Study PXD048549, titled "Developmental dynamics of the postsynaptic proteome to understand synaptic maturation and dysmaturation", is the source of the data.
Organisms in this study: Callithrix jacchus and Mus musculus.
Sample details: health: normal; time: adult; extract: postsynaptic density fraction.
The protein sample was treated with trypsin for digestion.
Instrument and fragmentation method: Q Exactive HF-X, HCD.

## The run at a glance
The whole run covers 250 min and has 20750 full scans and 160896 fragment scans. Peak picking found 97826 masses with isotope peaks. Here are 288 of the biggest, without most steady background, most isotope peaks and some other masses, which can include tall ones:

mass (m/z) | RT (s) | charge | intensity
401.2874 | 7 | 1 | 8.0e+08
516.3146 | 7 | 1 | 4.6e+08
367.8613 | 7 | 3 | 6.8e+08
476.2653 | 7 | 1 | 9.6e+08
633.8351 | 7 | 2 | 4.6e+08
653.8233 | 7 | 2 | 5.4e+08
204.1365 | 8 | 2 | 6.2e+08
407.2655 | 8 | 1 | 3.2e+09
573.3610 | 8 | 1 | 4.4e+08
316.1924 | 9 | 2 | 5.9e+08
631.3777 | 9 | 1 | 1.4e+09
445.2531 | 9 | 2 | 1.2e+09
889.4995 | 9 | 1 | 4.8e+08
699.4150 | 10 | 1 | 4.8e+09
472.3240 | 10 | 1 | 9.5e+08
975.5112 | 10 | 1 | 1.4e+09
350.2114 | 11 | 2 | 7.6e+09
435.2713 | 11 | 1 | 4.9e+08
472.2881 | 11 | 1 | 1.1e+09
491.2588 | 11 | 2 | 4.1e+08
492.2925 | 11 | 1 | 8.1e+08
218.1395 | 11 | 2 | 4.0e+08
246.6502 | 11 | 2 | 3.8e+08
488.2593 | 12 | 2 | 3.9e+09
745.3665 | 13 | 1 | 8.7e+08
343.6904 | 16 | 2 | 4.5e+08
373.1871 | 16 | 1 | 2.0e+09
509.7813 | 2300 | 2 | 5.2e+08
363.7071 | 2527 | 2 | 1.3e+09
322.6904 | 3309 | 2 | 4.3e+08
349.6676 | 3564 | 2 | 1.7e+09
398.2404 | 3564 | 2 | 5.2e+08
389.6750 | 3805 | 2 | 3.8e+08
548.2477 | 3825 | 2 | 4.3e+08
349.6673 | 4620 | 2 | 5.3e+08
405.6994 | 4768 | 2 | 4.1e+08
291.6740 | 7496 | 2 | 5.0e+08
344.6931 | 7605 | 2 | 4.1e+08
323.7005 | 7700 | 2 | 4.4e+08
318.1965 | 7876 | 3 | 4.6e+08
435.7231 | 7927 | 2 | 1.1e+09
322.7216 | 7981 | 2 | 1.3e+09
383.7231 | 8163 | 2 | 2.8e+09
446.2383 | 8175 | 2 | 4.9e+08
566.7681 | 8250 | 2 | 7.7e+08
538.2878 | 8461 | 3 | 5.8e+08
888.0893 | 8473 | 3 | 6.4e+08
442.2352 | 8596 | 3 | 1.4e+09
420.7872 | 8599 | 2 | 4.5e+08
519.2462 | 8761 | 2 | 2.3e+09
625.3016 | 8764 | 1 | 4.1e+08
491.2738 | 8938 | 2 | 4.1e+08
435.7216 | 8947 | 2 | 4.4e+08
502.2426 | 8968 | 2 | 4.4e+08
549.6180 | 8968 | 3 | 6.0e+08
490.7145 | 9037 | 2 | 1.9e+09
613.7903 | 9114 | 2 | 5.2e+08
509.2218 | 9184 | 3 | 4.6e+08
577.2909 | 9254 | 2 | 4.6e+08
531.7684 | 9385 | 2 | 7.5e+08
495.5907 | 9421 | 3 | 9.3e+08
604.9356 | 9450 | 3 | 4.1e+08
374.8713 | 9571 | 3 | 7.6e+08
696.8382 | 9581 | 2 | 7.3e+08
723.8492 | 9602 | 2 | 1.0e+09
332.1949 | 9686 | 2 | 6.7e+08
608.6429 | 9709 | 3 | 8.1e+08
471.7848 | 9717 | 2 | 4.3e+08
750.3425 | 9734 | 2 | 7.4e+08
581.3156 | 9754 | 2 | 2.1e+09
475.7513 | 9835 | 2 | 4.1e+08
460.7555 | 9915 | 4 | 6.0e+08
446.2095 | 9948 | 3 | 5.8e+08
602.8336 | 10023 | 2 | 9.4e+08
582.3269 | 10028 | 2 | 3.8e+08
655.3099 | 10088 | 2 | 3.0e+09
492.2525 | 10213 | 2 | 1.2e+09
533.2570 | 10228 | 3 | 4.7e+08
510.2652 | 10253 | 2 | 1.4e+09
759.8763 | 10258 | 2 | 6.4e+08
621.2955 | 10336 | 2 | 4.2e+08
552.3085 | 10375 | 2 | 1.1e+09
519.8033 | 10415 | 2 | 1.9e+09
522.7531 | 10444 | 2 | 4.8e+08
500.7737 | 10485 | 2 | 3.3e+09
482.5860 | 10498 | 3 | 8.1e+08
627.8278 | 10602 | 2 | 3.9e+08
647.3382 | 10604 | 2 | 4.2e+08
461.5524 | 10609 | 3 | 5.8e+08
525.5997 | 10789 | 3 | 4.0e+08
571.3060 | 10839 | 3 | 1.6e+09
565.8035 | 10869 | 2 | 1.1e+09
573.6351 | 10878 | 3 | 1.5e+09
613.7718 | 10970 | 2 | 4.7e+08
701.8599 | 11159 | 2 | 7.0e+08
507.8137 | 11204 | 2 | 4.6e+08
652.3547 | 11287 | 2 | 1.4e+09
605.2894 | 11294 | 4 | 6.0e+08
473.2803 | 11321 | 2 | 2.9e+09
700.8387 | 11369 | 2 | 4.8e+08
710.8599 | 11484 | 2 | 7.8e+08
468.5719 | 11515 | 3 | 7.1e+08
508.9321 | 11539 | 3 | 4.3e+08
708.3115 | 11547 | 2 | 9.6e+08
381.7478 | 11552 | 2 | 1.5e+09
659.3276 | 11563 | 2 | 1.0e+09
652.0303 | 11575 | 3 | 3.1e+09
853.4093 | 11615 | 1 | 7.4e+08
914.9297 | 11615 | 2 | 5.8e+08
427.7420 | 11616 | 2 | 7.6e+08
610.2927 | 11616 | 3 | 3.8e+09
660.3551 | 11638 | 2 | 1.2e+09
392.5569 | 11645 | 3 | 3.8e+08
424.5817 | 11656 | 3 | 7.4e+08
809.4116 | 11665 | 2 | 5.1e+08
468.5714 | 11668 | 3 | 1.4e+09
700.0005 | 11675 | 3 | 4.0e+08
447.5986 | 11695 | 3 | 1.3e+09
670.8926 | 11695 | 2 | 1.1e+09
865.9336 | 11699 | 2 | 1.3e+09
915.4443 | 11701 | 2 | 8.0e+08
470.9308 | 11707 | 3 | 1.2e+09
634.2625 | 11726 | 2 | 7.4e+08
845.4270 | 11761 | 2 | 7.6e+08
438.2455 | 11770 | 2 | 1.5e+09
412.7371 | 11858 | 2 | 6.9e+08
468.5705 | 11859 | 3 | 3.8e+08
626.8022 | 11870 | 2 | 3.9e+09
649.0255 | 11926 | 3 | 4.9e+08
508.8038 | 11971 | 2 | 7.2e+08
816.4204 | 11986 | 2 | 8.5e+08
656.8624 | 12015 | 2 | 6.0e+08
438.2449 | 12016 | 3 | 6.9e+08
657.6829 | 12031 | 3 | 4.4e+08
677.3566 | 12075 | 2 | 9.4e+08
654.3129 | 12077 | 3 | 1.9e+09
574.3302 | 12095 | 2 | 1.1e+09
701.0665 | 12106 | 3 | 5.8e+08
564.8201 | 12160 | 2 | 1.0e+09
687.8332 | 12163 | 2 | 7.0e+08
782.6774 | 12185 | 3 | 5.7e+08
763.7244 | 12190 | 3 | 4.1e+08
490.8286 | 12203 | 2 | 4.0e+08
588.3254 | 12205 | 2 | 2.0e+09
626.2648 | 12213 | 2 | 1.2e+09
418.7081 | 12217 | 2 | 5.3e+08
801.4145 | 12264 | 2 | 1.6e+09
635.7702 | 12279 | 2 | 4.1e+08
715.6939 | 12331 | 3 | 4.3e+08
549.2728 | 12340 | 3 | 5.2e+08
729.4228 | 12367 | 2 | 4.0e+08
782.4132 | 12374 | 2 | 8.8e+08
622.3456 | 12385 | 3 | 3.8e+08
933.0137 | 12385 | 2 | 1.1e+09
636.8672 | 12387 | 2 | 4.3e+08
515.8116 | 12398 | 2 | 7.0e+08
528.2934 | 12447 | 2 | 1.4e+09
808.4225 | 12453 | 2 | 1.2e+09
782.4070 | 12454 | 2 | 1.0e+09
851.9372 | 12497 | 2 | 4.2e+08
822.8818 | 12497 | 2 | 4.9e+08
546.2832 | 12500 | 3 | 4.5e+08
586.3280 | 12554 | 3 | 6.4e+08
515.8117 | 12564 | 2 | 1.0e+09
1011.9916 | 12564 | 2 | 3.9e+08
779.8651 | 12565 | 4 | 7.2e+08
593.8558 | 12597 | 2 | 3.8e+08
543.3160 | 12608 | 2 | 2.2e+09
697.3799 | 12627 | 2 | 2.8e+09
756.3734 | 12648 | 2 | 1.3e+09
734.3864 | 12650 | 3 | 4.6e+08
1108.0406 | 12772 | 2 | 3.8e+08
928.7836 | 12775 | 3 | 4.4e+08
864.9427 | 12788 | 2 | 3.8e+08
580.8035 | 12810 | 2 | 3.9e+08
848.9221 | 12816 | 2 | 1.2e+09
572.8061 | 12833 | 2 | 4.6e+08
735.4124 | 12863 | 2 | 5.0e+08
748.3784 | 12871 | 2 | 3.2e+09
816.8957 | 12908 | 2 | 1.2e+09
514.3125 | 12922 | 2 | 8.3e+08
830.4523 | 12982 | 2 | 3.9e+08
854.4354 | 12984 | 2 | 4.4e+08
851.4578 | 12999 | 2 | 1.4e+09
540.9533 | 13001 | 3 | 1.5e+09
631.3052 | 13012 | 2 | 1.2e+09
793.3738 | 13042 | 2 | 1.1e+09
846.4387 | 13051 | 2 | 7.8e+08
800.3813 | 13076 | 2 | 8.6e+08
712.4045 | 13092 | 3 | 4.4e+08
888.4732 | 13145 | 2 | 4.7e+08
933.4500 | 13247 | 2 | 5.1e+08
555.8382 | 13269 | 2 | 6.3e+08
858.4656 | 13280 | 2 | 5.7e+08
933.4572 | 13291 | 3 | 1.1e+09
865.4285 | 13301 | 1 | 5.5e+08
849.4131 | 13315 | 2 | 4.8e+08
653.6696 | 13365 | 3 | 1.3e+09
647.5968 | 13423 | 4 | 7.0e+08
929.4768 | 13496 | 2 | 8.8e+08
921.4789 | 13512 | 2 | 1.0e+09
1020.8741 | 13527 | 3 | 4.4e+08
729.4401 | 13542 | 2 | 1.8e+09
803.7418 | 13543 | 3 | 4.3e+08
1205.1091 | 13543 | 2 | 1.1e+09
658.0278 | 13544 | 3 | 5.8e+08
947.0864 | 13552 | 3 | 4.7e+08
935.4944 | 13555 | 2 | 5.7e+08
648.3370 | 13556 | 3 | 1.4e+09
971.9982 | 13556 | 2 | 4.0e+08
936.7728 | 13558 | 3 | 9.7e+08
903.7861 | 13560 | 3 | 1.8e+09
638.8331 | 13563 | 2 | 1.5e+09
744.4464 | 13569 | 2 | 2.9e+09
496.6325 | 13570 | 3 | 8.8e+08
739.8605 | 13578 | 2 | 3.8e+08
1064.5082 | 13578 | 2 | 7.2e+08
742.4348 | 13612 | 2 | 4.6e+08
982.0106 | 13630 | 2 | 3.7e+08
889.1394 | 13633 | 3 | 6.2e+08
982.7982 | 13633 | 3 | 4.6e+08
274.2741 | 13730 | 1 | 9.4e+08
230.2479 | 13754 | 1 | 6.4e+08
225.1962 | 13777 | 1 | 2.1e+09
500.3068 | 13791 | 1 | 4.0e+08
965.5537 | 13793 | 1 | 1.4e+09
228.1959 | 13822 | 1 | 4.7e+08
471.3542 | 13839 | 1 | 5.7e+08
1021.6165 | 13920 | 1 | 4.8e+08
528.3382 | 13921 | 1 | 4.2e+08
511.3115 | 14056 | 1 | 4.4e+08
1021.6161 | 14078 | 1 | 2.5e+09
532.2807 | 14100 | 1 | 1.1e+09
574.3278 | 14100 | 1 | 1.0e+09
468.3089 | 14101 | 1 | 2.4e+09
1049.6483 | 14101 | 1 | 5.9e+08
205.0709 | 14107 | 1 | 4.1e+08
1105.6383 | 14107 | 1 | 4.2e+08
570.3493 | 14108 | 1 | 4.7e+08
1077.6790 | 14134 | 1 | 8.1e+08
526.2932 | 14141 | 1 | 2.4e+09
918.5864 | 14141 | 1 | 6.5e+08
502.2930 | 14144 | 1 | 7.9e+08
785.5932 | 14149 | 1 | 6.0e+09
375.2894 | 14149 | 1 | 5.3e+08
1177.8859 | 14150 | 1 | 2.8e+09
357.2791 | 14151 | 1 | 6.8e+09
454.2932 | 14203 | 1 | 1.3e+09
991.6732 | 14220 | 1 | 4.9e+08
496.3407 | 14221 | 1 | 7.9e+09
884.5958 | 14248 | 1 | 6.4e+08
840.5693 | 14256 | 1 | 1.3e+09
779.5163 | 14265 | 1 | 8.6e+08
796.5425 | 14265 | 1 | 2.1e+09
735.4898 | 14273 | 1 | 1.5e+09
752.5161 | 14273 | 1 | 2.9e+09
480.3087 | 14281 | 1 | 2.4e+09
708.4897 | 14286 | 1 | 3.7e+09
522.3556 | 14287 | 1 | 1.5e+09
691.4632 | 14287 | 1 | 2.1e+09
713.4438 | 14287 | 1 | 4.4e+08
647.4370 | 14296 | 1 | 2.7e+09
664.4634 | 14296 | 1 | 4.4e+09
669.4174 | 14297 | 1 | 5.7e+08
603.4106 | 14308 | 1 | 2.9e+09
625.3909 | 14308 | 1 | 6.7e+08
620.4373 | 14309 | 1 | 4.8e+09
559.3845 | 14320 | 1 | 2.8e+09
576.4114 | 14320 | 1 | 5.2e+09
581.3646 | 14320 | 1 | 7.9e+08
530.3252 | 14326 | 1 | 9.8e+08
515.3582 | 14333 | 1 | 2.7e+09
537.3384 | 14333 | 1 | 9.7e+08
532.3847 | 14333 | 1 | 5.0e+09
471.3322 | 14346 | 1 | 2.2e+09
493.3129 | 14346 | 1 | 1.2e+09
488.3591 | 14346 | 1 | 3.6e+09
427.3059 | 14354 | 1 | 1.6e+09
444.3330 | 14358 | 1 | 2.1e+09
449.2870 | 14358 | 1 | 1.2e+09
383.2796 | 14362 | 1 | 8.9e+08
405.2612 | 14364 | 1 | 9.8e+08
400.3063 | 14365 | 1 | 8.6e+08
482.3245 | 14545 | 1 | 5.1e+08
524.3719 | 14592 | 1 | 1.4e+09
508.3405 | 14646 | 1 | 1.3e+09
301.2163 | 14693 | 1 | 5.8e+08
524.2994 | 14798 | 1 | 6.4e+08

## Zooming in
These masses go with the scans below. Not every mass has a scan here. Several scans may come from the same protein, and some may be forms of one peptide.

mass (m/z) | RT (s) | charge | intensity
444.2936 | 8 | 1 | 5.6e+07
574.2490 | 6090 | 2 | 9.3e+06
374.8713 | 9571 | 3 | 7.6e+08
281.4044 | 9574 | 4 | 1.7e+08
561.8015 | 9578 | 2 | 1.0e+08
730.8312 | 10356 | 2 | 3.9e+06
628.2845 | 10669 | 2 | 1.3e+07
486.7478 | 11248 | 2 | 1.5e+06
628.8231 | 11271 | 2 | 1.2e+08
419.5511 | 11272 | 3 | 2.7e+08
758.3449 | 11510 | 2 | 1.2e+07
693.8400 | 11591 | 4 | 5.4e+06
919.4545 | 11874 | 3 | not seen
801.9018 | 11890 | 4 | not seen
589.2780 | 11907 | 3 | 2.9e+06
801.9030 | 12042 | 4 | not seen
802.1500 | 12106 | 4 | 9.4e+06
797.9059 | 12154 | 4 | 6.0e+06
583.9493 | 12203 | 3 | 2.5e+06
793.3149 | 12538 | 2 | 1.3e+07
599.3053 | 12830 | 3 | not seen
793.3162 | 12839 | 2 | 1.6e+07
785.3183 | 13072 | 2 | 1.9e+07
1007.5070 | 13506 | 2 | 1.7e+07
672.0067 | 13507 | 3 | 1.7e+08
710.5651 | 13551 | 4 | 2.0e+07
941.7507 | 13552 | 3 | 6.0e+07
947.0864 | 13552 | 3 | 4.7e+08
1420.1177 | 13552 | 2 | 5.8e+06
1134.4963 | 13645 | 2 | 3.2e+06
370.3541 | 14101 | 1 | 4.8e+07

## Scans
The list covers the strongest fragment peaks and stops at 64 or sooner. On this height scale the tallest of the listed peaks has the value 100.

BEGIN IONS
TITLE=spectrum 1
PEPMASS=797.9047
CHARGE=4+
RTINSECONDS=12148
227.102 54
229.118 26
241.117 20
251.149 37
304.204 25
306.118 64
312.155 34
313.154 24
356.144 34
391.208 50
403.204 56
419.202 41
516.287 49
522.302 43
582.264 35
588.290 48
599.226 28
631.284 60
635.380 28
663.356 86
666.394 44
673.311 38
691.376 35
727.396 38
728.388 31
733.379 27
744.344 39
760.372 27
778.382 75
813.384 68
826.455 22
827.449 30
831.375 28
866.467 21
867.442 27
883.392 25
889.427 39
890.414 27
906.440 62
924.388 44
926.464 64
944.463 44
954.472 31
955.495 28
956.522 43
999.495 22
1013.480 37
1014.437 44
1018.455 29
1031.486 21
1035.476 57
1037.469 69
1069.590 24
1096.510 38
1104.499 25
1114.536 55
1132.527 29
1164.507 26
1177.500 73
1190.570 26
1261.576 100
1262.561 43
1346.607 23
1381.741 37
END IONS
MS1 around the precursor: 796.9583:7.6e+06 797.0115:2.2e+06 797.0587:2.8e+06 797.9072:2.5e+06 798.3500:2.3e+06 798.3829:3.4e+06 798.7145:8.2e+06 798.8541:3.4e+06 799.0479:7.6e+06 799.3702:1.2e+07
Candidate: NSKPVHTTILNPHIHLMGDESAC[+58.0055]IAYIR
Reliability: 60%
Other possibilities: another sequence or form - 40%
From: calcium/calmodulin-dependent protein kinase (CAMK2A, A0A5F4WBQ7), if the peptide is right
Fragment annotation: {"b3-NH3": 313.154, "y4": 522.302, "y5": 635.380, "b6": 663.356, "y7": 867.442, "y8": 954.472}
Apparently also in the isolation window: MYGAHLASISTPEEQDFINNR (3+, m/z 798.38): y3 403.204, y4 516.287, b6 673.311, b7 744.344, y6 778.382, b8 831.375, y7 906.440, b9 944.463, y8 1035.476, y10 1261.576

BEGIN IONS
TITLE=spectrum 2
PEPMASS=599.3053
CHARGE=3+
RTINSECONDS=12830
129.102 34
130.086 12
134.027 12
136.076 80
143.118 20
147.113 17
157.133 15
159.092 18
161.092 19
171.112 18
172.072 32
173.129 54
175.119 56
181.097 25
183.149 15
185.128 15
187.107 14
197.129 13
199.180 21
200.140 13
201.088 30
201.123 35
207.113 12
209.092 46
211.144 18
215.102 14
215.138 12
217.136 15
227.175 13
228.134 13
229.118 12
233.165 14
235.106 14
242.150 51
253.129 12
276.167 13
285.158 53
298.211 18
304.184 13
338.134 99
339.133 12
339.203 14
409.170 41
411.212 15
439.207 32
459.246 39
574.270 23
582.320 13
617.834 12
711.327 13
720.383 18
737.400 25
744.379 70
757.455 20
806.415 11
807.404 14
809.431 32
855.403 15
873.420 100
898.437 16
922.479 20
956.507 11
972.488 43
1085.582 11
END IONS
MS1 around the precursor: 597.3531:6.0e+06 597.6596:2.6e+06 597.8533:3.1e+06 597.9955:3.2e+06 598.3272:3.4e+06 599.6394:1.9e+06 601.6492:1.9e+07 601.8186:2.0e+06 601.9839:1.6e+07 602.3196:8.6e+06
Candidate: EPEALGNLVEGLDFHR
Reliability: 90%
From: calcium/calmodulin-dependent protein kinase (CAMK2A, A0A5F4WBQ7)
Fragment annotation: {"y1": 175.119, "b2-H2O": 209.092, "internal-ALG": 242.150, "internal-LGN": 285.158, "b3-H2O": 338.134, "b4-H2O": 409.170, "y3": 459.246, "y4": 574.270, "b7": 711.327, "y6": 744.379, "y7-H2O": 855.403, "y7": 873.420, "y8": 972.488, "y9": 1085.582}

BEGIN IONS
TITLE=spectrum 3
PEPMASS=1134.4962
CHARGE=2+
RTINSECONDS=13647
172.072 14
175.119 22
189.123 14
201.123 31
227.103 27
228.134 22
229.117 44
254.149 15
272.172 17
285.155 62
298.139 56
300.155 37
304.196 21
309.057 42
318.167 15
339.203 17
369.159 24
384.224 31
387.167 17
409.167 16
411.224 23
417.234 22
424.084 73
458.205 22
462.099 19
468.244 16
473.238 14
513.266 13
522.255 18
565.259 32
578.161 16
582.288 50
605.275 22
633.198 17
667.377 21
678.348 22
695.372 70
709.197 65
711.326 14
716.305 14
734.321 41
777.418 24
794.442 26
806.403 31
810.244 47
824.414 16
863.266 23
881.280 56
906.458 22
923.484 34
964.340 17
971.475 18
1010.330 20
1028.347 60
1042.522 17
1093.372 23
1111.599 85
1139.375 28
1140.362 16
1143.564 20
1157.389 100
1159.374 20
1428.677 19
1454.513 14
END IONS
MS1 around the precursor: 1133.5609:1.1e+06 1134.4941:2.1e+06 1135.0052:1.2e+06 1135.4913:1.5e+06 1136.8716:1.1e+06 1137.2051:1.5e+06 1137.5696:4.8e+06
Candidate: M[+15.9949]C[+58.0055]DPGMTAFEPEALGNLVEGL
Reliability: 99%
From: calcium/calmodulin-dependent protein kinase (CAMK2A, A0A5F4WBQ7)
Fragment annotation: {"y2": 189.123, "internal-LGN": 285.155, "internal-PEA": 298.139, "y3-H2O": 300.155, "b2": 309.057, "y3": 318.167, "internal-GNLV": 384.224, "internal-PGMT": 387.167, "internal-PEAL": 411.224, "y4": 417.234, "b3": 424.084, "internal-PGMTA": 458.205, "internal-PEALG": 468.244, "b5": 578.161, "internal-PEALGN": 582.288, "internal-PGMTAF": 605.275, "b6": 709.197, "b7": 810.244, "b8-H2O": 863.266, "b8": 881.280, "b9-H2O": 1010.330, "b9": 1028.347, "y11": 1111.599, "b10-H2O": 1139.375, "b10": 1157.389, "b13": 1454.513}

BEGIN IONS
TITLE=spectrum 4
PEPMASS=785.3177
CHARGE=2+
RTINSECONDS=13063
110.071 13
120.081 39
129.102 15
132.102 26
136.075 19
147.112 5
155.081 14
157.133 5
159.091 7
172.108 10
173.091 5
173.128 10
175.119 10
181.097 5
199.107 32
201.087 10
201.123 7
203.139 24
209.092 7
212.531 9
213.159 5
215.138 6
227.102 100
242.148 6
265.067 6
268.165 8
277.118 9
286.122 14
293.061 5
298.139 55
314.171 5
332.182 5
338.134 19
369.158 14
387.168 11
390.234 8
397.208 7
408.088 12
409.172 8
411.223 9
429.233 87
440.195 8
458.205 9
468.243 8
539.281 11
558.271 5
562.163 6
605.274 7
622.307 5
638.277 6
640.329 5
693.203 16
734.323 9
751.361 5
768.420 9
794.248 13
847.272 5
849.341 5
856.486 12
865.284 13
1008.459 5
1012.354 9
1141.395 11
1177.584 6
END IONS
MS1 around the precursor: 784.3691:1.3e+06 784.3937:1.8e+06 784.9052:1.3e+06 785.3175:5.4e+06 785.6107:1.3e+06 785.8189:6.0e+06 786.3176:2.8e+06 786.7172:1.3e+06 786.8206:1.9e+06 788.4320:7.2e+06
Candidate: MC[+58.0055]DPGMTAFEPEAL
Reliability: 99%
From: calcium/calmodulin-dependent protein kinase (CAMK2A, A0A5F4WBQ7)
Fragment annotation: {"imm F": 120.081, "y1": 132.102, "y2": 203.139, "a2": 265.067, "internal-PGM": 286.122, "b2": 293.061, "internal-PEA": 298.139, "y3-H2O": 314.171, "y3": 332.182, "internal-PGMT": 387.168, "b3": 408.088, "y4-H2O": 411.223, "y4": 429.233, "internal-PGMTA": 458.205, "y5": 558.271, "b5": 562.163, "internal-PGMTAF": 605.274, "b6": 693.203, "b7": 794.248, "b8-H2O": 847.272, "b8": 865.284, "y9": 1008.459, "b9": 1012.354, "b10": 1141.395}

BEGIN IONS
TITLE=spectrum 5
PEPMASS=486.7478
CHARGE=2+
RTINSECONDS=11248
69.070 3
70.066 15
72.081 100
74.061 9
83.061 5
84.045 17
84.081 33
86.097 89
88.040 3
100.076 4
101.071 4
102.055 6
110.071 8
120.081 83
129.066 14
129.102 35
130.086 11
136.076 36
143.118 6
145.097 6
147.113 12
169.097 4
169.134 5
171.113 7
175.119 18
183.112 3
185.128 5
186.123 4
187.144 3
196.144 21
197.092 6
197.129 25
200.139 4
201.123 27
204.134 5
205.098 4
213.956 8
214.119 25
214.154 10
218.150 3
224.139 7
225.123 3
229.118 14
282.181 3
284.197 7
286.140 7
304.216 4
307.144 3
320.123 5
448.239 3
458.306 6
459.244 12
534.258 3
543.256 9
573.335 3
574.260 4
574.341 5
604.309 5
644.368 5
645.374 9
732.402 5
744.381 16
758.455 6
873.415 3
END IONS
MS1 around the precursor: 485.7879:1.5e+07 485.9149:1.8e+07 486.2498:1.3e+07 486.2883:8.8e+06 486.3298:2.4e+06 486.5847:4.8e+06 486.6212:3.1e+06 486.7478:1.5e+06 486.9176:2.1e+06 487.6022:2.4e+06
Candidate: VEGLDFHR
Reliability: 45%
Other possibilities: another sequence or form - 55%
From: calcium/calmodulin-dependent protein kinase (CAMK2A, A0A5F4WBQ7), if the peptide is right
Fragment annotation: {"imm V": 72.081, "imm E-H2O": 84.045, "imm L/I": 86.097, "imm D": 88.040, "imm E": 102.055, "imm H": 110.071, "imm F": 120.081, "internal-GL-CO": 143.118, "internal-GL": 171.113, "y1": 175.119, "a2": 201.123, "b2": 229.118, "b3": 286.140, "y3": 459.244, "y6": 744.381, "y7": 873.415}

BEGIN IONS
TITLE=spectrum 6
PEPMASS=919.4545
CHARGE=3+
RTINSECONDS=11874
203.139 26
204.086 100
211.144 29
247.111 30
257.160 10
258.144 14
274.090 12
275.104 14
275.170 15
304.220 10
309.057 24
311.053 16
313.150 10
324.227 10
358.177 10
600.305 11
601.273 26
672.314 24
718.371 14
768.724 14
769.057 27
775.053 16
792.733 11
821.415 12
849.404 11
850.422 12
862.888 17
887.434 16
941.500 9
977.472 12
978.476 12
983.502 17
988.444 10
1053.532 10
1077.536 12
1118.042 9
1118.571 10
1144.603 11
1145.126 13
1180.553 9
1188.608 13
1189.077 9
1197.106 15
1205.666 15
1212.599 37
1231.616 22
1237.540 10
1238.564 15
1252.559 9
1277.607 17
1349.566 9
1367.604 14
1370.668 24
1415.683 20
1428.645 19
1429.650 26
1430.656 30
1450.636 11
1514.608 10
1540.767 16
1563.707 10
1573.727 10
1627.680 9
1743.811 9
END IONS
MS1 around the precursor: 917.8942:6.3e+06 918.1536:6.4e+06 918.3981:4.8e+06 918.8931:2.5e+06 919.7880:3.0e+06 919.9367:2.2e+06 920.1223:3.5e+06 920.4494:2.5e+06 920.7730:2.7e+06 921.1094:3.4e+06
Candidate: NSKPVHTTILNPHIHLMGDESAC[+58.0055]IA
Reliability: 60%
Other possibilities: another sequence or form - 40%
From: calcium/calmodulin-dependent protein kinase (CAMK2A, A0A5F4WBQ7), if the peptide is right
Fragment annotation: {"y2": 203.139, "b3-NH3": 313.150, "b22^2": 1197.106, "b11": 1205.666, "b23^2": 1277.607}

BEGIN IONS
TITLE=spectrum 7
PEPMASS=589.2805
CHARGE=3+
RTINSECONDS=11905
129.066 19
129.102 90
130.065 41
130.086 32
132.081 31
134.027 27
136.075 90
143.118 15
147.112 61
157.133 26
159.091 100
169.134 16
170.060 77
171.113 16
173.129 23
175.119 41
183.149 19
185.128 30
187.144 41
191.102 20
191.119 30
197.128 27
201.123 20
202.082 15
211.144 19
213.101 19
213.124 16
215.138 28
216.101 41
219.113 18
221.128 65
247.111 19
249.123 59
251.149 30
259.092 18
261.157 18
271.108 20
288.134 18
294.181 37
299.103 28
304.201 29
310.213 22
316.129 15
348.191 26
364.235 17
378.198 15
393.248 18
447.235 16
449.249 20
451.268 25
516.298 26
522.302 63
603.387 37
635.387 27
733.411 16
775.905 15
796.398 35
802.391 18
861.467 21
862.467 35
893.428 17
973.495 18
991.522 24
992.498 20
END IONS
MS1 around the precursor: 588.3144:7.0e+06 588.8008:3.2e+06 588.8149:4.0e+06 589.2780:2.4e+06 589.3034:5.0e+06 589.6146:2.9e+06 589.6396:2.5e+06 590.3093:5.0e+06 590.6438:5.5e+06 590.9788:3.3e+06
Candidate: IHLM[+15.9949]GDESAC[+58.0055]IAYIR
Reliability: 99%
From: calcium/calmodulin-dependent protein kinase (CAMK2A, A0A5F4WBQ7)
Fragment annotation: {"imm Y": 136.075, "y1": 175.119, "b2": 251.149, "b3": 364.235, "y3": 451.268, "y4": 522.302, "y5": 635.387, "y6": 796.398}

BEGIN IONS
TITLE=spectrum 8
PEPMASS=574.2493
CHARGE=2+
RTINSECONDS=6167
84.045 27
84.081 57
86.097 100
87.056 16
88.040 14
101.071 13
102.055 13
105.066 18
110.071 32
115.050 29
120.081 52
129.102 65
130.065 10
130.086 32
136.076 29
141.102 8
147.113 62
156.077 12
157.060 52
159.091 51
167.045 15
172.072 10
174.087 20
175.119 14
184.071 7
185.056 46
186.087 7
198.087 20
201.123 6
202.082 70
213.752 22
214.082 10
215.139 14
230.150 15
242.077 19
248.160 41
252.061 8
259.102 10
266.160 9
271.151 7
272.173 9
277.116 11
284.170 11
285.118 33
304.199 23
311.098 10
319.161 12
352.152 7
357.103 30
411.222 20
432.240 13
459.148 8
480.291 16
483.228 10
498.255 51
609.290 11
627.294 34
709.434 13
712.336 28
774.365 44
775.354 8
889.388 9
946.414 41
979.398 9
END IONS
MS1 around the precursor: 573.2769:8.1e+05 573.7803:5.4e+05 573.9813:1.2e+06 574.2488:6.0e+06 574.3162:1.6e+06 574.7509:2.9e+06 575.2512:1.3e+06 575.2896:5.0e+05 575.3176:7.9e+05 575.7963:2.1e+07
Candidate: SNGDFESYTK
Reliability: 99%
From: calcium/calmodulin-dependent protein kinase (CAMK2A, A0A5F4WBQ7)
Fragment annotation: {"imm E-H2O": 84.045, "imm K-NH3": 84.081, "imm N": 87.056, "imm D": 88.040, "imm E": 102.055, "imm F": 120.081, "y1-H2O": 129.102, "y1-NH3": 130.086, "imm Y": 136.076, "y1": 147.113, "internal-NG": 172.072, "a2": 174.087, "b2-H2O": 184.071, "b2-NH3": 185.056, "b2": 202.082, "y2-H2O": 230.150, "b3-NH3": 242.077, "y2": 248.160, "b3": 259.102, "internal-FE": 277.116, "internal-SYT": 352.152, "b4-NH3": 357.103, "y3": 411.222, "y4": 498.255, "y5-H2O": 609.290, "y5": 627.294, "y6": 774.365, "y7": 889.388, "y8": 946.414}

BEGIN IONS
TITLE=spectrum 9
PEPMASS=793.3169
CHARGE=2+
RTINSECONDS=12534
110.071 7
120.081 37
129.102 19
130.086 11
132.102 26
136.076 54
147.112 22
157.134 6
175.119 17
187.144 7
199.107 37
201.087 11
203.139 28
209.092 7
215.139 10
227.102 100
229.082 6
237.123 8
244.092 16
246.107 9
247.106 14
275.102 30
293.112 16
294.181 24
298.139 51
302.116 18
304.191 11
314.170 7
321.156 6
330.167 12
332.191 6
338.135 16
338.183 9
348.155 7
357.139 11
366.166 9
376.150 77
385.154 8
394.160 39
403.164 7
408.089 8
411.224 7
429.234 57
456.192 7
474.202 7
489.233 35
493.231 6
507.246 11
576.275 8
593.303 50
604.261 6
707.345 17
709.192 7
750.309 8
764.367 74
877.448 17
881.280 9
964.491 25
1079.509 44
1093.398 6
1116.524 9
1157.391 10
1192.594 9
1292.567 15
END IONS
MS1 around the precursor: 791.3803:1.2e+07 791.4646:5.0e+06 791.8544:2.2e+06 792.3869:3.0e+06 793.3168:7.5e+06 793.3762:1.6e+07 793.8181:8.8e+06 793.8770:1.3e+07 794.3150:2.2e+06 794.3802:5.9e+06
Against scan 4, the neutral mass is about 16.00 Da heavier. Shared peaks include scan 4's b3, y1, y2 and y4. Shifted by that mass: that scan's b6 to 709.192, b8 to 881.280, b10 to 1157.391.
Candidate: MC[+58.0055]DPGM[+15.9949]TAFEPEAL
Reliability: 80%
Other possibilities: another sequence or form - 20%
From: calcium/calmodulin-dependent protein kinase (CAMK2A, A0A5F4WBQ7), if the peptide is right
Fragment annotation: {"imm F": 120.081, "y1": 132.102, "y2": 203.139, "y3-H2O": 314.170, "b3": 408.089, "y4-H2O": 411.224, "y4": 429.234, "b6": 709.192, "b8": 881.280, "b10-CH4SO": 1093.398, "b10": 1157.391}

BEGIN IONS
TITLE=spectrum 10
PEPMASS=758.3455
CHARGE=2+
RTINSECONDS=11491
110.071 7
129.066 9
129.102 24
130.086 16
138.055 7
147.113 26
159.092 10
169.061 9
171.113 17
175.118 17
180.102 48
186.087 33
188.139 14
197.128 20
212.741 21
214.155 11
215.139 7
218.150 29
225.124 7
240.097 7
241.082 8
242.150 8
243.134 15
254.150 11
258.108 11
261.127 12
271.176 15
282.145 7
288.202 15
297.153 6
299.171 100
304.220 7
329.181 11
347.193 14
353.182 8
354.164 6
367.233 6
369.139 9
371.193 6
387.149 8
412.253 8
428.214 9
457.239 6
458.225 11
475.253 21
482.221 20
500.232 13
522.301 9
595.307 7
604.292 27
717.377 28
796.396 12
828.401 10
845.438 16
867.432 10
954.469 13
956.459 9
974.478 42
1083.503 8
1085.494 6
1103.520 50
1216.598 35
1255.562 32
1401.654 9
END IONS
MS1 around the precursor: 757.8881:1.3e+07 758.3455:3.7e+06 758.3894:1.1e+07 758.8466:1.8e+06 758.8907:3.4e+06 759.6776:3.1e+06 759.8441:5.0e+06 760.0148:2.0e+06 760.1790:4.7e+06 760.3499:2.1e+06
Relative to scan 7, the neutral mass is about 250.14 Da lighter. The peaks in common include scan 7's y1, y4 and y6.
Candidate: LM[+15.9949]GDESAC[+58.0055]IAYIR
Reliability: 90%
From: calcium/calmodulin-dependent protein kinase (CAMK2A, A0A5F4WBQ7)
Fragment annotation: {"y1": 175.118, "b2-CH4SO": 197.128, "b3-CH4SO": 254.150, "b2": 261.127, "y2-NH3": 271.176, "y2": 288.202, "y4": 522.301, "y6": 796.396, "y7": 867.432, "y8": 954.469, "y9": 1083.503, "y11": 1255.562}

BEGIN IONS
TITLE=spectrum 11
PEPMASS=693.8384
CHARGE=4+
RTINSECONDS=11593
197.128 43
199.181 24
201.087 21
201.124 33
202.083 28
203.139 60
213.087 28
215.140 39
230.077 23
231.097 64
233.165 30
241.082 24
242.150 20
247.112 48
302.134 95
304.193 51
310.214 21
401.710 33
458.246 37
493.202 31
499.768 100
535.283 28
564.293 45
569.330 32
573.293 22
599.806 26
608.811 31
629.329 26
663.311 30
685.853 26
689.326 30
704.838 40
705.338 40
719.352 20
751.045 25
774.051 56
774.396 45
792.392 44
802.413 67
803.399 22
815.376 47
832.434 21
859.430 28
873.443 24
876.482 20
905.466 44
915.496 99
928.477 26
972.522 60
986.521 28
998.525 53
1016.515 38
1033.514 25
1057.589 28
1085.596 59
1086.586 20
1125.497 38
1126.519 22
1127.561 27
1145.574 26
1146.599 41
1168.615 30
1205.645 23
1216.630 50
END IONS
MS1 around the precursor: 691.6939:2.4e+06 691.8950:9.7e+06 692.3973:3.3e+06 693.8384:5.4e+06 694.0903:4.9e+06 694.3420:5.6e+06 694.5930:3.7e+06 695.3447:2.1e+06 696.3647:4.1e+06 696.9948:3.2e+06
Candidate: unknown

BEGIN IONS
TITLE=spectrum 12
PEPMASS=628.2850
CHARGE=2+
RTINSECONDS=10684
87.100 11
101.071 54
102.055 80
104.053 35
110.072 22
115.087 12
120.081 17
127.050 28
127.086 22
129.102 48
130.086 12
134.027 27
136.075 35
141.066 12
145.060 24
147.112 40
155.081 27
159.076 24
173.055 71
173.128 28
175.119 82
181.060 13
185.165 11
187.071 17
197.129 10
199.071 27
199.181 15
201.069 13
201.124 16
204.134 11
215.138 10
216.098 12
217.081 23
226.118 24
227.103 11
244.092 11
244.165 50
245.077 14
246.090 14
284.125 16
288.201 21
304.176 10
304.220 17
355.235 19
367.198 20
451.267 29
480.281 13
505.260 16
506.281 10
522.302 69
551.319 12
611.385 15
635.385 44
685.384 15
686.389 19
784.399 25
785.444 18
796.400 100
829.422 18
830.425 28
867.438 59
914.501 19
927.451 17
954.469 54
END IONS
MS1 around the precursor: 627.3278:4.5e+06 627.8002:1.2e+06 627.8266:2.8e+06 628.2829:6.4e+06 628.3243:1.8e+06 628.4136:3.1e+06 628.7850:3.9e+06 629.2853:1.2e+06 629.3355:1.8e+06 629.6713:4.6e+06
Relative to scan 10, this peptide measures about 260.12 Da lighter. Shared peaks include scan 10's y1, y2, y4, y6, y7 and y8.
Candidate: GDESAC[+58.0055]IAYIR
Reliability: 99%
From: calcium/calmodulin-dependent protein kinase (CAMK2A, A0A5F4WBQ7)
Fragment annotation: {"imm E": 102.055, "imm Y": 136.075, "a2": 145.060, "b2": 173.055, "y1": 175.119, "y2": 288.201, "y3": 451.267, "y4": 522.302, "y5": 635.385, "y6": 796.400, "y7": 867.438, "y8": 954.469}

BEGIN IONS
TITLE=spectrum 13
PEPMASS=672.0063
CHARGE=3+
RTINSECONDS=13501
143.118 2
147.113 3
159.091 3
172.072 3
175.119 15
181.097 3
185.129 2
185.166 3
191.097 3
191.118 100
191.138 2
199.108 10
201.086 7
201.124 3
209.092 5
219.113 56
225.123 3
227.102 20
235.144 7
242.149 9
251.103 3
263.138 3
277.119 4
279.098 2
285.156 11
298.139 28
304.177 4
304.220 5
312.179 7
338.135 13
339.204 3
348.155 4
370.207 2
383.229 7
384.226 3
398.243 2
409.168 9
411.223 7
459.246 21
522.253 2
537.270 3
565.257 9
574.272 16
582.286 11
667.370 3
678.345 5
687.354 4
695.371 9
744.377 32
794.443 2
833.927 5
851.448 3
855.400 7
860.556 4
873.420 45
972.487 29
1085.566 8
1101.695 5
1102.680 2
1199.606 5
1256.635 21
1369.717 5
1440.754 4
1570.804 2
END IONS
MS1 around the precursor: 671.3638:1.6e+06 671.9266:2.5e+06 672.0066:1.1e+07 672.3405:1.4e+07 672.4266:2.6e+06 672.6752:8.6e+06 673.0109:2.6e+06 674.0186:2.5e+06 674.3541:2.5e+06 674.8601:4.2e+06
Relative to scan 2, the neutral mass is about 218.10 Da heavier. Recurring here: that scan's y1, y3, y4, y6, y7, y8 and y9.
Candidate: AFEPEALGNLVEGLDFHR
Reliability: 99%
From: calcium/calmodulin-dependent protein kinase (CAMK2A, A0A5F4WBQ7)
Fragment annotation: {"internal-GN": 172.072, "y1": 175.119, "internal-AL": 185.129, "a2": 191.118, "internal-EP-CO": 199.108, "internal-EA": 201.086, "internal-EP-H2O": 209.092, "b2": 219.113, "internal-EP": 227.102, "internal-ALG": 242.149, "internal-FE": 277.119, "internal-LGN": 285.156, "internal-PEA": 298.139, "y2": 312.179, "b3": 348.155, "internal-GNLV": 384.226, "internal-PEAL": 411.223, "y3": 459.246, "y4": 574.272, "internal-PEALGN": 582.286, "y5": 687.354, "y6": 744.377, "y15^2": 833.927, "y7": 873.420, "y8": 972.487, "y9": 1085.566, "y10": 1199.606, "y11": 1256.635, "y12": 1369.717}

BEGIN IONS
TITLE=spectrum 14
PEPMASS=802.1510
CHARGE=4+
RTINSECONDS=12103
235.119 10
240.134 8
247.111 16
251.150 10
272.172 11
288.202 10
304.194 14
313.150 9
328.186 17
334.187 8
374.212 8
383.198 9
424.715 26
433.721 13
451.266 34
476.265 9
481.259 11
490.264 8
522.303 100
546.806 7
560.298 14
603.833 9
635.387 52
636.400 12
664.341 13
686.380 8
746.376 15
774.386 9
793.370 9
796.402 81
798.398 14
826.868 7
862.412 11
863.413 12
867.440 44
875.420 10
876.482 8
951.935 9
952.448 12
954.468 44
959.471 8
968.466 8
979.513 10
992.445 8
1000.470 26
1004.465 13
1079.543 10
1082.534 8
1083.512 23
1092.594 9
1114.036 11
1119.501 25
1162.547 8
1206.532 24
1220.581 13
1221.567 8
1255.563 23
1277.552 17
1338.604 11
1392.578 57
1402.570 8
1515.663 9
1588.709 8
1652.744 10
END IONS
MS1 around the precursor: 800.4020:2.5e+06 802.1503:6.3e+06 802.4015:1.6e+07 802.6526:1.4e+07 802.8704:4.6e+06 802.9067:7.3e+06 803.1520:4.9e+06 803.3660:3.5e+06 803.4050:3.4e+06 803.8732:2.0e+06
Relative to scan 7, this peptide measures about 1439.76 Da heavier. Shared peaks include scan 7's y3, y4, y5 and y6.
Candidate: N[+0.9840]SKPVHTTILNPHIHLM[+15.9949]GDESAC[+58.0055]IAYIR
Reliability: 95%
From: calcium/calmodulin-dependent protein kinase (CAMK2A, A0A5F4WBQ7)
Fragment annotation: {"internal-PH": 235.119, "internal-HI": 251.150, "y2": 288.202, "b3-H2O": 313.150, "internal-PVH": 334.187, "b7^2": 383.198, "b8-H2O^2": 424.715, "b8^2": 433.721, "y3": 451.266, "b9-H2O^2": 481.259, "b9^2": 490.264, "y4": 522.303, "b10^2": 546.806, "b11^2": 603.833, "y5": 635.387, "b6": 664.341, "y6": 796.402, "y14^2": 826.868, "y7": 867.440, "y16^2": 951.935, "y8": 954.468, "y17-CH4SO^2": 968.466, "b9": 979.513, "y17^2": 1000.470, "y9": 1083.512, "b10": 1092.594, "y19^2": 1114.036, "y11": 1255.563, "y12-CH4SO": 1338.604, "y13": 1515.663, "y14": 1652.744}

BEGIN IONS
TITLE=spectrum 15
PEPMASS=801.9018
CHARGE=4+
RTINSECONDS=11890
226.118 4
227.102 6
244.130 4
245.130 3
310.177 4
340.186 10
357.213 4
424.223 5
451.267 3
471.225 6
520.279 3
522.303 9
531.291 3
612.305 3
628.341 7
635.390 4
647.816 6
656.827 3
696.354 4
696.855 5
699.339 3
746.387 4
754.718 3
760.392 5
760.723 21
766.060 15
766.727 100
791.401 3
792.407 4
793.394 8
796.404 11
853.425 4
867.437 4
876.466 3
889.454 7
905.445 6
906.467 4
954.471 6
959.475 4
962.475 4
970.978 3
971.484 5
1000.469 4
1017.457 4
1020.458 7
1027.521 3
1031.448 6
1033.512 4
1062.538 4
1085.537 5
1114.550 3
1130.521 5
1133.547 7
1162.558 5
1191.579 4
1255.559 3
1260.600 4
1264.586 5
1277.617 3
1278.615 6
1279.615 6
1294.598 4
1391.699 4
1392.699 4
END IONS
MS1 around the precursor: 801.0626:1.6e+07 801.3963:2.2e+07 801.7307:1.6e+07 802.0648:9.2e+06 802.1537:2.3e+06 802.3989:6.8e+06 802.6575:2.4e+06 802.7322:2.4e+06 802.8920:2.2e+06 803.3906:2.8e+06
Against scan 14, this peptide measures about 1.00 Da lighter. Recurring here: scan 14's y3, y4, y5, y6, y7, y8, y11 and y17^2.
Candidate: NSKPVHTTILNPHIHLM[+15.9949]GDESAC[+58.0055]IAYIR
Reliability: 90%
From: calcium/calmodulin-dependent protein kinase (CAMK2A, A0A5F4WBQ7)
Fragment annotation: {"b8-H2O^2": 424.223, "y3": 451.267, "y4": 522.303, "y5": 635.390, "b7-H2O": 746.387, "y6": 796.404, "y7": 867.437, "y8": 954.471, "y17^2": 1000.469, "y11": 1255.559}

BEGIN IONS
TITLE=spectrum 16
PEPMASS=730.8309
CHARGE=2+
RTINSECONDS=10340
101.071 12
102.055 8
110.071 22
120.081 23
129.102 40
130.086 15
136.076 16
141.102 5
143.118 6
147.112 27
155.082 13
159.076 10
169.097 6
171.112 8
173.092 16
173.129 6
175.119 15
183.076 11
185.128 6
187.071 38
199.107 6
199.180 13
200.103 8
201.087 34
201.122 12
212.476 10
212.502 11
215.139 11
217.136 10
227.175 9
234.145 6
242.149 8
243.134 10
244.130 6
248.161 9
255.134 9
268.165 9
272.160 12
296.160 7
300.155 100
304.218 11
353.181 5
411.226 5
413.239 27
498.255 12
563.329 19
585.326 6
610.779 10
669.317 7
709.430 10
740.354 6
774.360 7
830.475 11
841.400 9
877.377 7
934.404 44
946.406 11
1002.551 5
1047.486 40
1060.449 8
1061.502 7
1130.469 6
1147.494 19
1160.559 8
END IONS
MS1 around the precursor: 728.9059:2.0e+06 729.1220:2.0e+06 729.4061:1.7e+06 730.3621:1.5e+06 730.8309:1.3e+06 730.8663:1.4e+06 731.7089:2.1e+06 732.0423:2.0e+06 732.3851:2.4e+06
Compared with scan 8, the neutral mass is about 313.16 Da heavier. The peaks in common include scan 8's y1, y2, y3, y4, y6 and y8.
Candidate: EAISNGDFESYTK
Reliability: 99%
From: calcium/calmodulin-dependent protein kinase (CAMK2A, A0A5F4WBQ7)
Fragment annotation: {"a1": 102.055, "imm F": 120.081, "y1-H2O": 129.102, "y1-NH3": 130.086, "imm Y": 136.076, "y1": 147.112, "a2": 173.092, "b2-H2O": 183.076, "b2": 201.087, "y2": 248.161, "internal-AIS": 272.160, "b3-H2O": 296.160, "y3": 411.226, "y4": 498.255, "y6": 774.360, "y8": 946.406, "y9": 1060.449, "y10-NH3": 1130.469, "y10": 1147.494}

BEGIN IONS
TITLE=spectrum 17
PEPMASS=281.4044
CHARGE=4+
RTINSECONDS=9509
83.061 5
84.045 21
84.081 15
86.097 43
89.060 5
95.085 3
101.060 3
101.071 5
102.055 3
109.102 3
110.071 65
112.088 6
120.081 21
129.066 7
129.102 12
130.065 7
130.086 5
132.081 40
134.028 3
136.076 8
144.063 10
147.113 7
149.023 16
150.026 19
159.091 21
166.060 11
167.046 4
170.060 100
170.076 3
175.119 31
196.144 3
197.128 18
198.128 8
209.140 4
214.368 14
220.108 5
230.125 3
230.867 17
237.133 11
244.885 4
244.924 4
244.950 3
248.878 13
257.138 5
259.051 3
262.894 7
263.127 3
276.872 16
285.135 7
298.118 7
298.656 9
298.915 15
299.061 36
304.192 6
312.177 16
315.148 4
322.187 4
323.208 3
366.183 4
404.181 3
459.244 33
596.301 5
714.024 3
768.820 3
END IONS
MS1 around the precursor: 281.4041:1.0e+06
Candidate: WQIVHFHR
Reliability: 99%
From: calcium/calmodulin-dependent protein kinase (CAMK2A, A0A5F4WBQ7)
Fragment annotation: {"imm Q-NH3": 84.045, "imm L/I": 86.097, "imm Q": 101.071, "imm H": 110.071, "imm R-NH3": 112.088, "imm F": 120.081, "imm W": 159.091, "y1": 175.119, "y3^2": 230.125, "b2-NH3": 298.118, "y4^2": 298.656, "y2": 312.177, "b2": 315.148, "y3": 459.244, "y4": 596.301}

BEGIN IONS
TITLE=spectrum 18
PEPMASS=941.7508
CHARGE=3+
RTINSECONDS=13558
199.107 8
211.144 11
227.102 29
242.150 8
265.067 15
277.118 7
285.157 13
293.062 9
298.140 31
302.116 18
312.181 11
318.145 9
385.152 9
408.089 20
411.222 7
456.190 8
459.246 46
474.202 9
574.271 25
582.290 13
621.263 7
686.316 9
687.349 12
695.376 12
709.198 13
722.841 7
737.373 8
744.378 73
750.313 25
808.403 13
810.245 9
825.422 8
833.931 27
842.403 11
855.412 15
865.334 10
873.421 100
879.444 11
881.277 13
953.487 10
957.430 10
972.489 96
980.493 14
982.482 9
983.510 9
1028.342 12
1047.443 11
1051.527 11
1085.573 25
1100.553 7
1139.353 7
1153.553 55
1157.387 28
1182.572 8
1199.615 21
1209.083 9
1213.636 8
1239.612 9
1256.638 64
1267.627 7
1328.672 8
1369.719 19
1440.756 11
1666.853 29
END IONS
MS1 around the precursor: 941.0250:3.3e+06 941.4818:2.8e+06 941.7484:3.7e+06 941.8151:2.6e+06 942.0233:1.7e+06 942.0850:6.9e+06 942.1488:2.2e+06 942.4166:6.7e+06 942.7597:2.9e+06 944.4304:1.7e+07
Compared with scan 3, the neutral mass is about 555.25 Da heavier. Recurring here: that scan's b6, b7, b8, b9 and b10. Moved by the same mass: scan 3's y2 to 744.378 (y6 here), y3 to 873.421 (y7 here), y4 to 972.489 (y8 here), y11 to 1666.853 (y15 here).
Candidate: MC[+58.0055]DPGM[+15.9949]TAFEPEALGNLVEGLDFHR
Reliability: 98%
From: calcium/calmodulin-dependent protein kinase (CAMK2A, A0A5F4WBQ7)
Fragment annotation: {"internal-EP-CO": 199.107, "internal-EP": 227.102, "internal-ALG": 242.150, "a2": 265.067, "internal-FE": 277.118, "internal-LGN": 285.157, "b2": 293.062, "internal-PEA": 298.140, "internal-PGM[+15.9949]": 302.116, "y2": 312.181, "b3": 408.089, "internal-PEAL": 411.222, "y3": 459.246, "internal-PGM[+15.9949]TA": 474.202, "y4": 574.271, "internal-PEALGN": 582.290, "b6": 709.198, "y6": 744.378, "b7": 810.245, "y15-NH3^2": 825.422, "y15^2": 833.931, "y7-H2O": 855.412, "y7": 873.421, "b8": 881.277, "y8": 972.489, "b9": 1028.342, "y9": 1085.573, "b10": 1157.387, "y10": 1199.615, "y11-NH3": 1239.612, "y11": 1256.638, "y12": 1369.719, "y13": 1440.756, "y15": 1666.853}

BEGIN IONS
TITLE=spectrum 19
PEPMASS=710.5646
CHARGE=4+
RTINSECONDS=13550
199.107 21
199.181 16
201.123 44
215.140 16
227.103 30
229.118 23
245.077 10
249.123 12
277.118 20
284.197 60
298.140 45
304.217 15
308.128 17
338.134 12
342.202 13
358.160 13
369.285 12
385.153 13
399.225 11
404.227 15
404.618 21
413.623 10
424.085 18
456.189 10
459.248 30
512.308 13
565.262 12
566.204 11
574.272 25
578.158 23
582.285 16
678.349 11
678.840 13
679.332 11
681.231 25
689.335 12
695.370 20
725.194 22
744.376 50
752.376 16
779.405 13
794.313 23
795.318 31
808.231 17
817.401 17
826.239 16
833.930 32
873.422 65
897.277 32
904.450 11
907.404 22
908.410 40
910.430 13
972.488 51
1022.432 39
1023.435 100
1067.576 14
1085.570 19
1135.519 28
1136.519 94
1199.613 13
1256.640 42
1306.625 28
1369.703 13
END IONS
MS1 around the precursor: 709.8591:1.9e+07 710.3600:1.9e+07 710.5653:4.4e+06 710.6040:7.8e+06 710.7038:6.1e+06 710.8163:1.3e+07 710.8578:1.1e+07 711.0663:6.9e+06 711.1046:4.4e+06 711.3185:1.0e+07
Compared with scan 18, the neutral mass is about 16.00 Da heavier. Recurring here: scan 18's y4, y6, y7, y8, y9, y10, y11 and y15^2. Moved by the same mass: that scan's b3 to 424.085, b6 to 725.194, b7 to 826.239, b8 to 897.277.
Candidate: M[+15.9949]C[+58.0055]DPGM[+15.9949]TAFEPEALGNLVEGLDFHR
Reliability: 99%
From: calcium/calmodulin-dependent protein kinase (CAMK2A, A0A5F4WBQ7)
Fragment annotation: {"internal-PEA": 298.140, "internal-LVE": 342.202, "internal-LVEG": 399.225, "b3": 424.085, "y3": 459.248, "y4": 574.272, "b5": 578.158, "internal-PEALGN": 582.285, "b6": 725.194, "y6": 744.376, "b7-H2O": 808.231, "b7": 826.239, "y15^2": 833.930, "y7": 873.422, "b8": 897.277, "y8": 972.488, "y9": 1085.570, "y10": 1199.613, "y11": 1256.640}
Apparently also in the isolation window: LGILDLLDEEC[+58.0055]K (2+, m/z 709.86): b3 284.197, y2 308.128, b5 512.308, y7 907.404, y8 1022.432, y9 1135.519

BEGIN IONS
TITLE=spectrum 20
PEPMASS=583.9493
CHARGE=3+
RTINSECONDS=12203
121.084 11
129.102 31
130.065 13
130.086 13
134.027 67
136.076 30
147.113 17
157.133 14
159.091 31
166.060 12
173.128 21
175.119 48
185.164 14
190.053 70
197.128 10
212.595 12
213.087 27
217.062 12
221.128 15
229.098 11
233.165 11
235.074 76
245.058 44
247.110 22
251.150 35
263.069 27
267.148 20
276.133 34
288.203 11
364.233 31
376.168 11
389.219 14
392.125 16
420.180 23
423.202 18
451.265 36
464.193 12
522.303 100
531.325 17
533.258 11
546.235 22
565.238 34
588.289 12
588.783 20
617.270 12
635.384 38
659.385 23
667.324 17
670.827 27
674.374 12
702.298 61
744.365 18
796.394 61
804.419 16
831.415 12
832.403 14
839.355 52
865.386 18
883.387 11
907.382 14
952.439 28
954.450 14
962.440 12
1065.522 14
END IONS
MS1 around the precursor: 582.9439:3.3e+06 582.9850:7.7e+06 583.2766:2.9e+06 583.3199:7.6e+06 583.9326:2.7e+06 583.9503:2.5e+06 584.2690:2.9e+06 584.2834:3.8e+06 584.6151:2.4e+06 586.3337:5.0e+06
Relative to scan 7, the neutral mass is about 15.99 Da lighter. Recurring here: that scan's b2, b3, y1, y3, y4, y5 and y6.
Candidate: IHLMGDESAC[+58.0055]IAYIR
Reliability: 99%
From: calcium/calmodulin-dependent protein kinase (CAMK2A, A0A5F4WBQ7)
Fragment annotation: {"imm Y": 136.076, "y1": 175.119, "b2": 251.150, "y2": 288.203, "b3": 364.233, "y3": 451.265, "y4": 522.303, "y9-H2O^2": 533.258, "y5": 635.384, "b6": 667.324, "y6": 796.394, "b8-H2O": 865.386}

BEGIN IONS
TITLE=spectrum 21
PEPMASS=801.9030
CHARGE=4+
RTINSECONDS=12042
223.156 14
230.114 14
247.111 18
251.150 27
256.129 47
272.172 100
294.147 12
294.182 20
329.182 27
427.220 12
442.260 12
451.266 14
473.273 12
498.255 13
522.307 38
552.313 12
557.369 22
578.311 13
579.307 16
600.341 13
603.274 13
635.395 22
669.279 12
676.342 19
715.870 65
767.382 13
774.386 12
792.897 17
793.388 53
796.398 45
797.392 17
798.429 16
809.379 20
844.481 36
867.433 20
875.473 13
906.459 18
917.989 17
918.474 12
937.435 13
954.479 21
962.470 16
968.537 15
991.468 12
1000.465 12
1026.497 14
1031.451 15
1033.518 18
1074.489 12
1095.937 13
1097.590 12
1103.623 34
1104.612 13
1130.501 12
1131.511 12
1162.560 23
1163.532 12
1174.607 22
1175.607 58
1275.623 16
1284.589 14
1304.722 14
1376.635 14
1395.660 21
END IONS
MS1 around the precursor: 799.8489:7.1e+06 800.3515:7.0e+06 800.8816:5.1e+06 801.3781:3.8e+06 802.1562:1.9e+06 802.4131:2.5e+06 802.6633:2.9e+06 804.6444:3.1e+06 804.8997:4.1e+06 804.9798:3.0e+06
The same precursor as scan 15, but 3 min later. The peaks in common include scan 15's y3, y4, y5, y6, y7, y8 and y17^2.
Candidate: NSKPVHTTILNPHIHLM[+15.9949]GDESAC[+58.0055]IAYIR
Reliability: 90%
From: calcium/calmodulin-dependent protein kinase (CAMK2A, A0A5F4WBQ7)
Fragment annotation: {"y3": 451.266, "y4": 522.307, "y5": 635.395, "y6": 796.398, "prec-H2O^4": 797.392, "y7": 867.433, "y8-NH3": 937.435, "y8": 954.479, "y17-H2O^2": 991.468, "y17^2": 1000.465}

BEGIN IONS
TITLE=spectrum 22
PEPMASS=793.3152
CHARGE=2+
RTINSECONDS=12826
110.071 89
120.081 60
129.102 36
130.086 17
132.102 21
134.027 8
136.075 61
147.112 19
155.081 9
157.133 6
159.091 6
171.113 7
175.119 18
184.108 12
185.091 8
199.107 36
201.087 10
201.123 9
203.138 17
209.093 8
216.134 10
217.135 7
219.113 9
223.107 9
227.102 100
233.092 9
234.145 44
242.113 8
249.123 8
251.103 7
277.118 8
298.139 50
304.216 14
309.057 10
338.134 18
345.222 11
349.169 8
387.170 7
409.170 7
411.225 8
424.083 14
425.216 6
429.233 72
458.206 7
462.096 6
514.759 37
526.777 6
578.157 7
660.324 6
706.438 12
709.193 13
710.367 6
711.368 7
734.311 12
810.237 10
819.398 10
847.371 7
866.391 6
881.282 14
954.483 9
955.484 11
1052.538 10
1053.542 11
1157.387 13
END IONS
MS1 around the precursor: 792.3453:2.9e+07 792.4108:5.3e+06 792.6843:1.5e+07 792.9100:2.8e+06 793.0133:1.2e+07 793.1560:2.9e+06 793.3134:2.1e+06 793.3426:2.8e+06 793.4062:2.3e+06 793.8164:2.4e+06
Against scan 4, the neutral mass is about 16.00 Da heavier. The peaks in common include scan 4's y1, y2 and y4. Shifted by that mass: scan 4's b2 to 309.057, b3 to 424.083, b5 to 578.157, b6 to 709.193, b7 to 810.237.
Candidate: M[+15.9949]C[+58.0055]DPGMTAFEPEAL
Reliability: 99%
From: calcium/calmodulin-dependent protein kinase (CAMK2A, A0A5F4WBQ7)
Fragment annotation: {"imm F": 120.081, "y1": 132.102, "y2": 203.138, "internal-PEA": 298.139, "b2": 309.057, "internal-PGMT": 387.170, "y4-H2O": 411.225, "b3": 424.083, "y4": 429.233, "internal-PGMTA": 458.206, "b5": 578.157, "b6": 709.193, "b7": 810.237, "b8": 881.282, "b10": 1157.387}

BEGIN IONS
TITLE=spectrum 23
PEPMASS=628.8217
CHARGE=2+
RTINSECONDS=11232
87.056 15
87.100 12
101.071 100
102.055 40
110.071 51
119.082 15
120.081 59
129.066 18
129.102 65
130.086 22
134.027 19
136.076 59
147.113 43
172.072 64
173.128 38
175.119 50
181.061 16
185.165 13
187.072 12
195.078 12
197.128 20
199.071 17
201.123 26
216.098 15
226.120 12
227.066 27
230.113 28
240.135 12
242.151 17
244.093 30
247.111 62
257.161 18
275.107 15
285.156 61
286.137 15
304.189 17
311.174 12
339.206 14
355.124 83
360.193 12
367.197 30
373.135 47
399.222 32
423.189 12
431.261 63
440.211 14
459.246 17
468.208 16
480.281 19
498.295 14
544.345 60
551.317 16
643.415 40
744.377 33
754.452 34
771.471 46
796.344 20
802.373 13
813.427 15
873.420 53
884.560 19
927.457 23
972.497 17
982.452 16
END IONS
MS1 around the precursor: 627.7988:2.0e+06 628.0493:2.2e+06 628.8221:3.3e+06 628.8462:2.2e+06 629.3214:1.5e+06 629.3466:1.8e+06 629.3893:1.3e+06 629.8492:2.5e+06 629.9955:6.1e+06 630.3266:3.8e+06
Relative to scan 2, the neutral mass is about 539.27 Da lighter. The peaks in common include scan 2's y1, y3, y6, y7 and y8.
Candidate: GNLVEGLDFHR
Reliability: 99%
From: calcium/calmodulin-dependent protein kinase (CAMK2A, A0A5F4WBQ7)
Fragment annotation: {"imm N": 87.056, "imm E": 102.055, "imm H": 110.071, "imm F": 120.081, "b2": 172.072, "y1": 175.119, "a3": 257.161, "b3": 285.156, "internal-VEG": 286.137, "b4-NH3": 367.197, "internal-LVEG": 399.222, "y3": 459.246, "y6": 744.377, "y7": 873.420, "b9-H2O": 927.457, "y8": 972.497}

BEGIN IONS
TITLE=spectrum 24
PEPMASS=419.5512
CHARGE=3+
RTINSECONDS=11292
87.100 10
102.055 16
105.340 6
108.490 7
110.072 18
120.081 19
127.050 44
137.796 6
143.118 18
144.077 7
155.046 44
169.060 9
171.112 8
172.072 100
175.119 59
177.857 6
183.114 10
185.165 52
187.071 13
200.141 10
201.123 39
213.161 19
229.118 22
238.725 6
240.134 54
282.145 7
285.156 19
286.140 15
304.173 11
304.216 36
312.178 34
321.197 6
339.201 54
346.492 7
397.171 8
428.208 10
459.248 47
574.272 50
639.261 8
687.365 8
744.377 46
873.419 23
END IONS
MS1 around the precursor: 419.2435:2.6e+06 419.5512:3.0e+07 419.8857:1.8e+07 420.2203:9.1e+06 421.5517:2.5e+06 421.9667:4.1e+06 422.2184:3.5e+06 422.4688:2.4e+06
Same neutral mass as scan 23, at another charge. The peaks in common include scan 23's b2, b3, y1, y3, y6 and y7.
Candidate: GNLVEGLDFHR
Reliability: 99%
From: calcium/calmodulin-dependent protein kinase (CAMK2A, A0A5F4WBQ7)
Fragment annotation: {"imm E": 102.055, "imm H": 110.072, "imm F": 120.081, "internal-GL-CO": 143.118, "a2": 144.077, "b2-NH3": 155.046, "internal-EG-H2O": 169.060, "internal-GL": 171.112, "b2": 172.072, "y1": 175.119, "internal-LV-CO": 185.165, "internal-EG": 187.071, "internal-VE-CO": 201.123, "internal-LV": 213.161, "internal-VE": 229.118, "b3": 285.156, "internal-VEG": 286.140, "y2": 312.178, "y7-H2O^2": 428.208, "y3": 459.248, "y4": 574.272, "y5": 687.365, "y6": 744.377, "y7": 873.419}

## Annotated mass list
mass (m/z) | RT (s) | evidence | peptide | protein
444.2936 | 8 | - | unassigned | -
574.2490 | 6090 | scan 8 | SNGDFESYTK | CAMK2A
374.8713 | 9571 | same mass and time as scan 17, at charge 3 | WQIVHFHR | CAMK2A
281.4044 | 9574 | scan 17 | WQIVHFHR | CAMK2A
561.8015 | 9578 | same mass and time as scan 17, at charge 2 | WQIVHFHR | CAMK2A
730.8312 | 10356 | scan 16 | EAISNGDFESYTK | CAMK2A
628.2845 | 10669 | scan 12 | GDESAC[+58.0055]IAYIR | CAMK2A
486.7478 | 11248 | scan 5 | VEGLDFHR (only a guess) | CAMK2A, if the peptide is right
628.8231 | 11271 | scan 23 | GNLVEGLDFHR | CAMK2A
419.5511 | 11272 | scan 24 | GNLVEGLDFHR | CAMK2A
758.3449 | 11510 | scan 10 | LM[+15.9949]GDESAC[+58.0055]IAYIR | CAMK2A
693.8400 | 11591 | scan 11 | unassigned | -
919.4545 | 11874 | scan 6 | NSKPVHTTILNPHIHLMGDESAC[+58.0055]IA (uncertain) | CAMK2A, if the peptide is right
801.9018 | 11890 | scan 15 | NSKPVHTTILNPHIHLM[+15.9949]GDESAC[+58.0055]IAYIR | CAMK2A
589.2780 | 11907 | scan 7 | IHLM[+15.9949]GDESAC[+58.0055]IAYIR | CAMK2A
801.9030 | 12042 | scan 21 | NSKPVHTTILNPHIHLM[+15.9949]GDESAC[+58.0055]IAYIR | CAMK2A
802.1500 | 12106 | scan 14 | N[+0.9840]SKPVHTTILNPHIHLM[+15.9949]GDESAC[+58.0055]IAYIR | CAMK2A
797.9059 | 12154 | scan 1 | NSKPVHTTILNPHIHLMGDESAC[+58.0055]IAYIR (uncertain) | CAMK2A, if the peptide is right
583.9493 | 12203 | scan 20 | IHLMGDESAC[+58.0055]IAYIR | CAMK2A
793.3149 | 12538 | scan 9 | MC[+58.0055]DPGM[+15.9949]TAFEPEAL (uncertain) | CAMK2A, if the peptide is right
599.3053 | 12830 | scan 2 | EPEALGNLVEGLDFHR | CAMK2A
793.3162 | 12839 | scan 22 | M[+15.9949]C[+58.0055]DPGMTAFEPEAL | CAMK2A
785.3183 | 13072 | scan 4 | MC[+58.0055]DPGMTAFEPEAL | CAMK2A
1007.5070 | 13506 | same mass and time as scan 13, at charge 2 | AFEPEALGNLVEGLDFHR | CAMK2A
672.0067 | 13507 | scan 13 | AFEPEALGNLVEGLDFHR | CAMK2A
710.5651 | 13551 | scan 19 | M[+15.9949]C[+58.0055]DPGM[+15.9949]TAFEPEALGNLVEGLDFHR | CAMK2A
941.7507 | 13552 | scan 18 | MC[+58.0055]DPGM[+15.9949]TAFEPEALGNLVEGLDFHR | CAMK2A
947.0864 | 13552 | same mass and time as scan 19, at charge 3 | M[+15.9949]C[+58.0055]DPGM[+15.9949]TAFEPEALGNLVEGLDFHR | CAMK2A
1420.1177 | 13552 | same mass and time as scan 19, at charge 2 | M[+15.9949]C[+58.0055]DPGM[+15.9949]TAFEPEALGNLVEGLDFHR | CAMK2A
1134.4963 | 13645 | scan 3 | M[+15.9949]C[+58.0055]DPGMTAFEPEALGNLVEGL | CAMK2A
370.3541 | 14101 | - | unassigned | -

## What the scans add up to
- Scans 2, 3, 4, 7, 8, 10, 12, 13, 14, 15, 16, 17, 18, 19, 20, 21, 22, 23 and 24: 13 peptides of calcium/calmodulin-dependent protein kinase (CAMK2A, A0A5F4WBQ7). These scans cover residues 495-532, 542-569 and 598-605 of its 614 residues. Scans 1, 5, 6 and 9 may belong here too.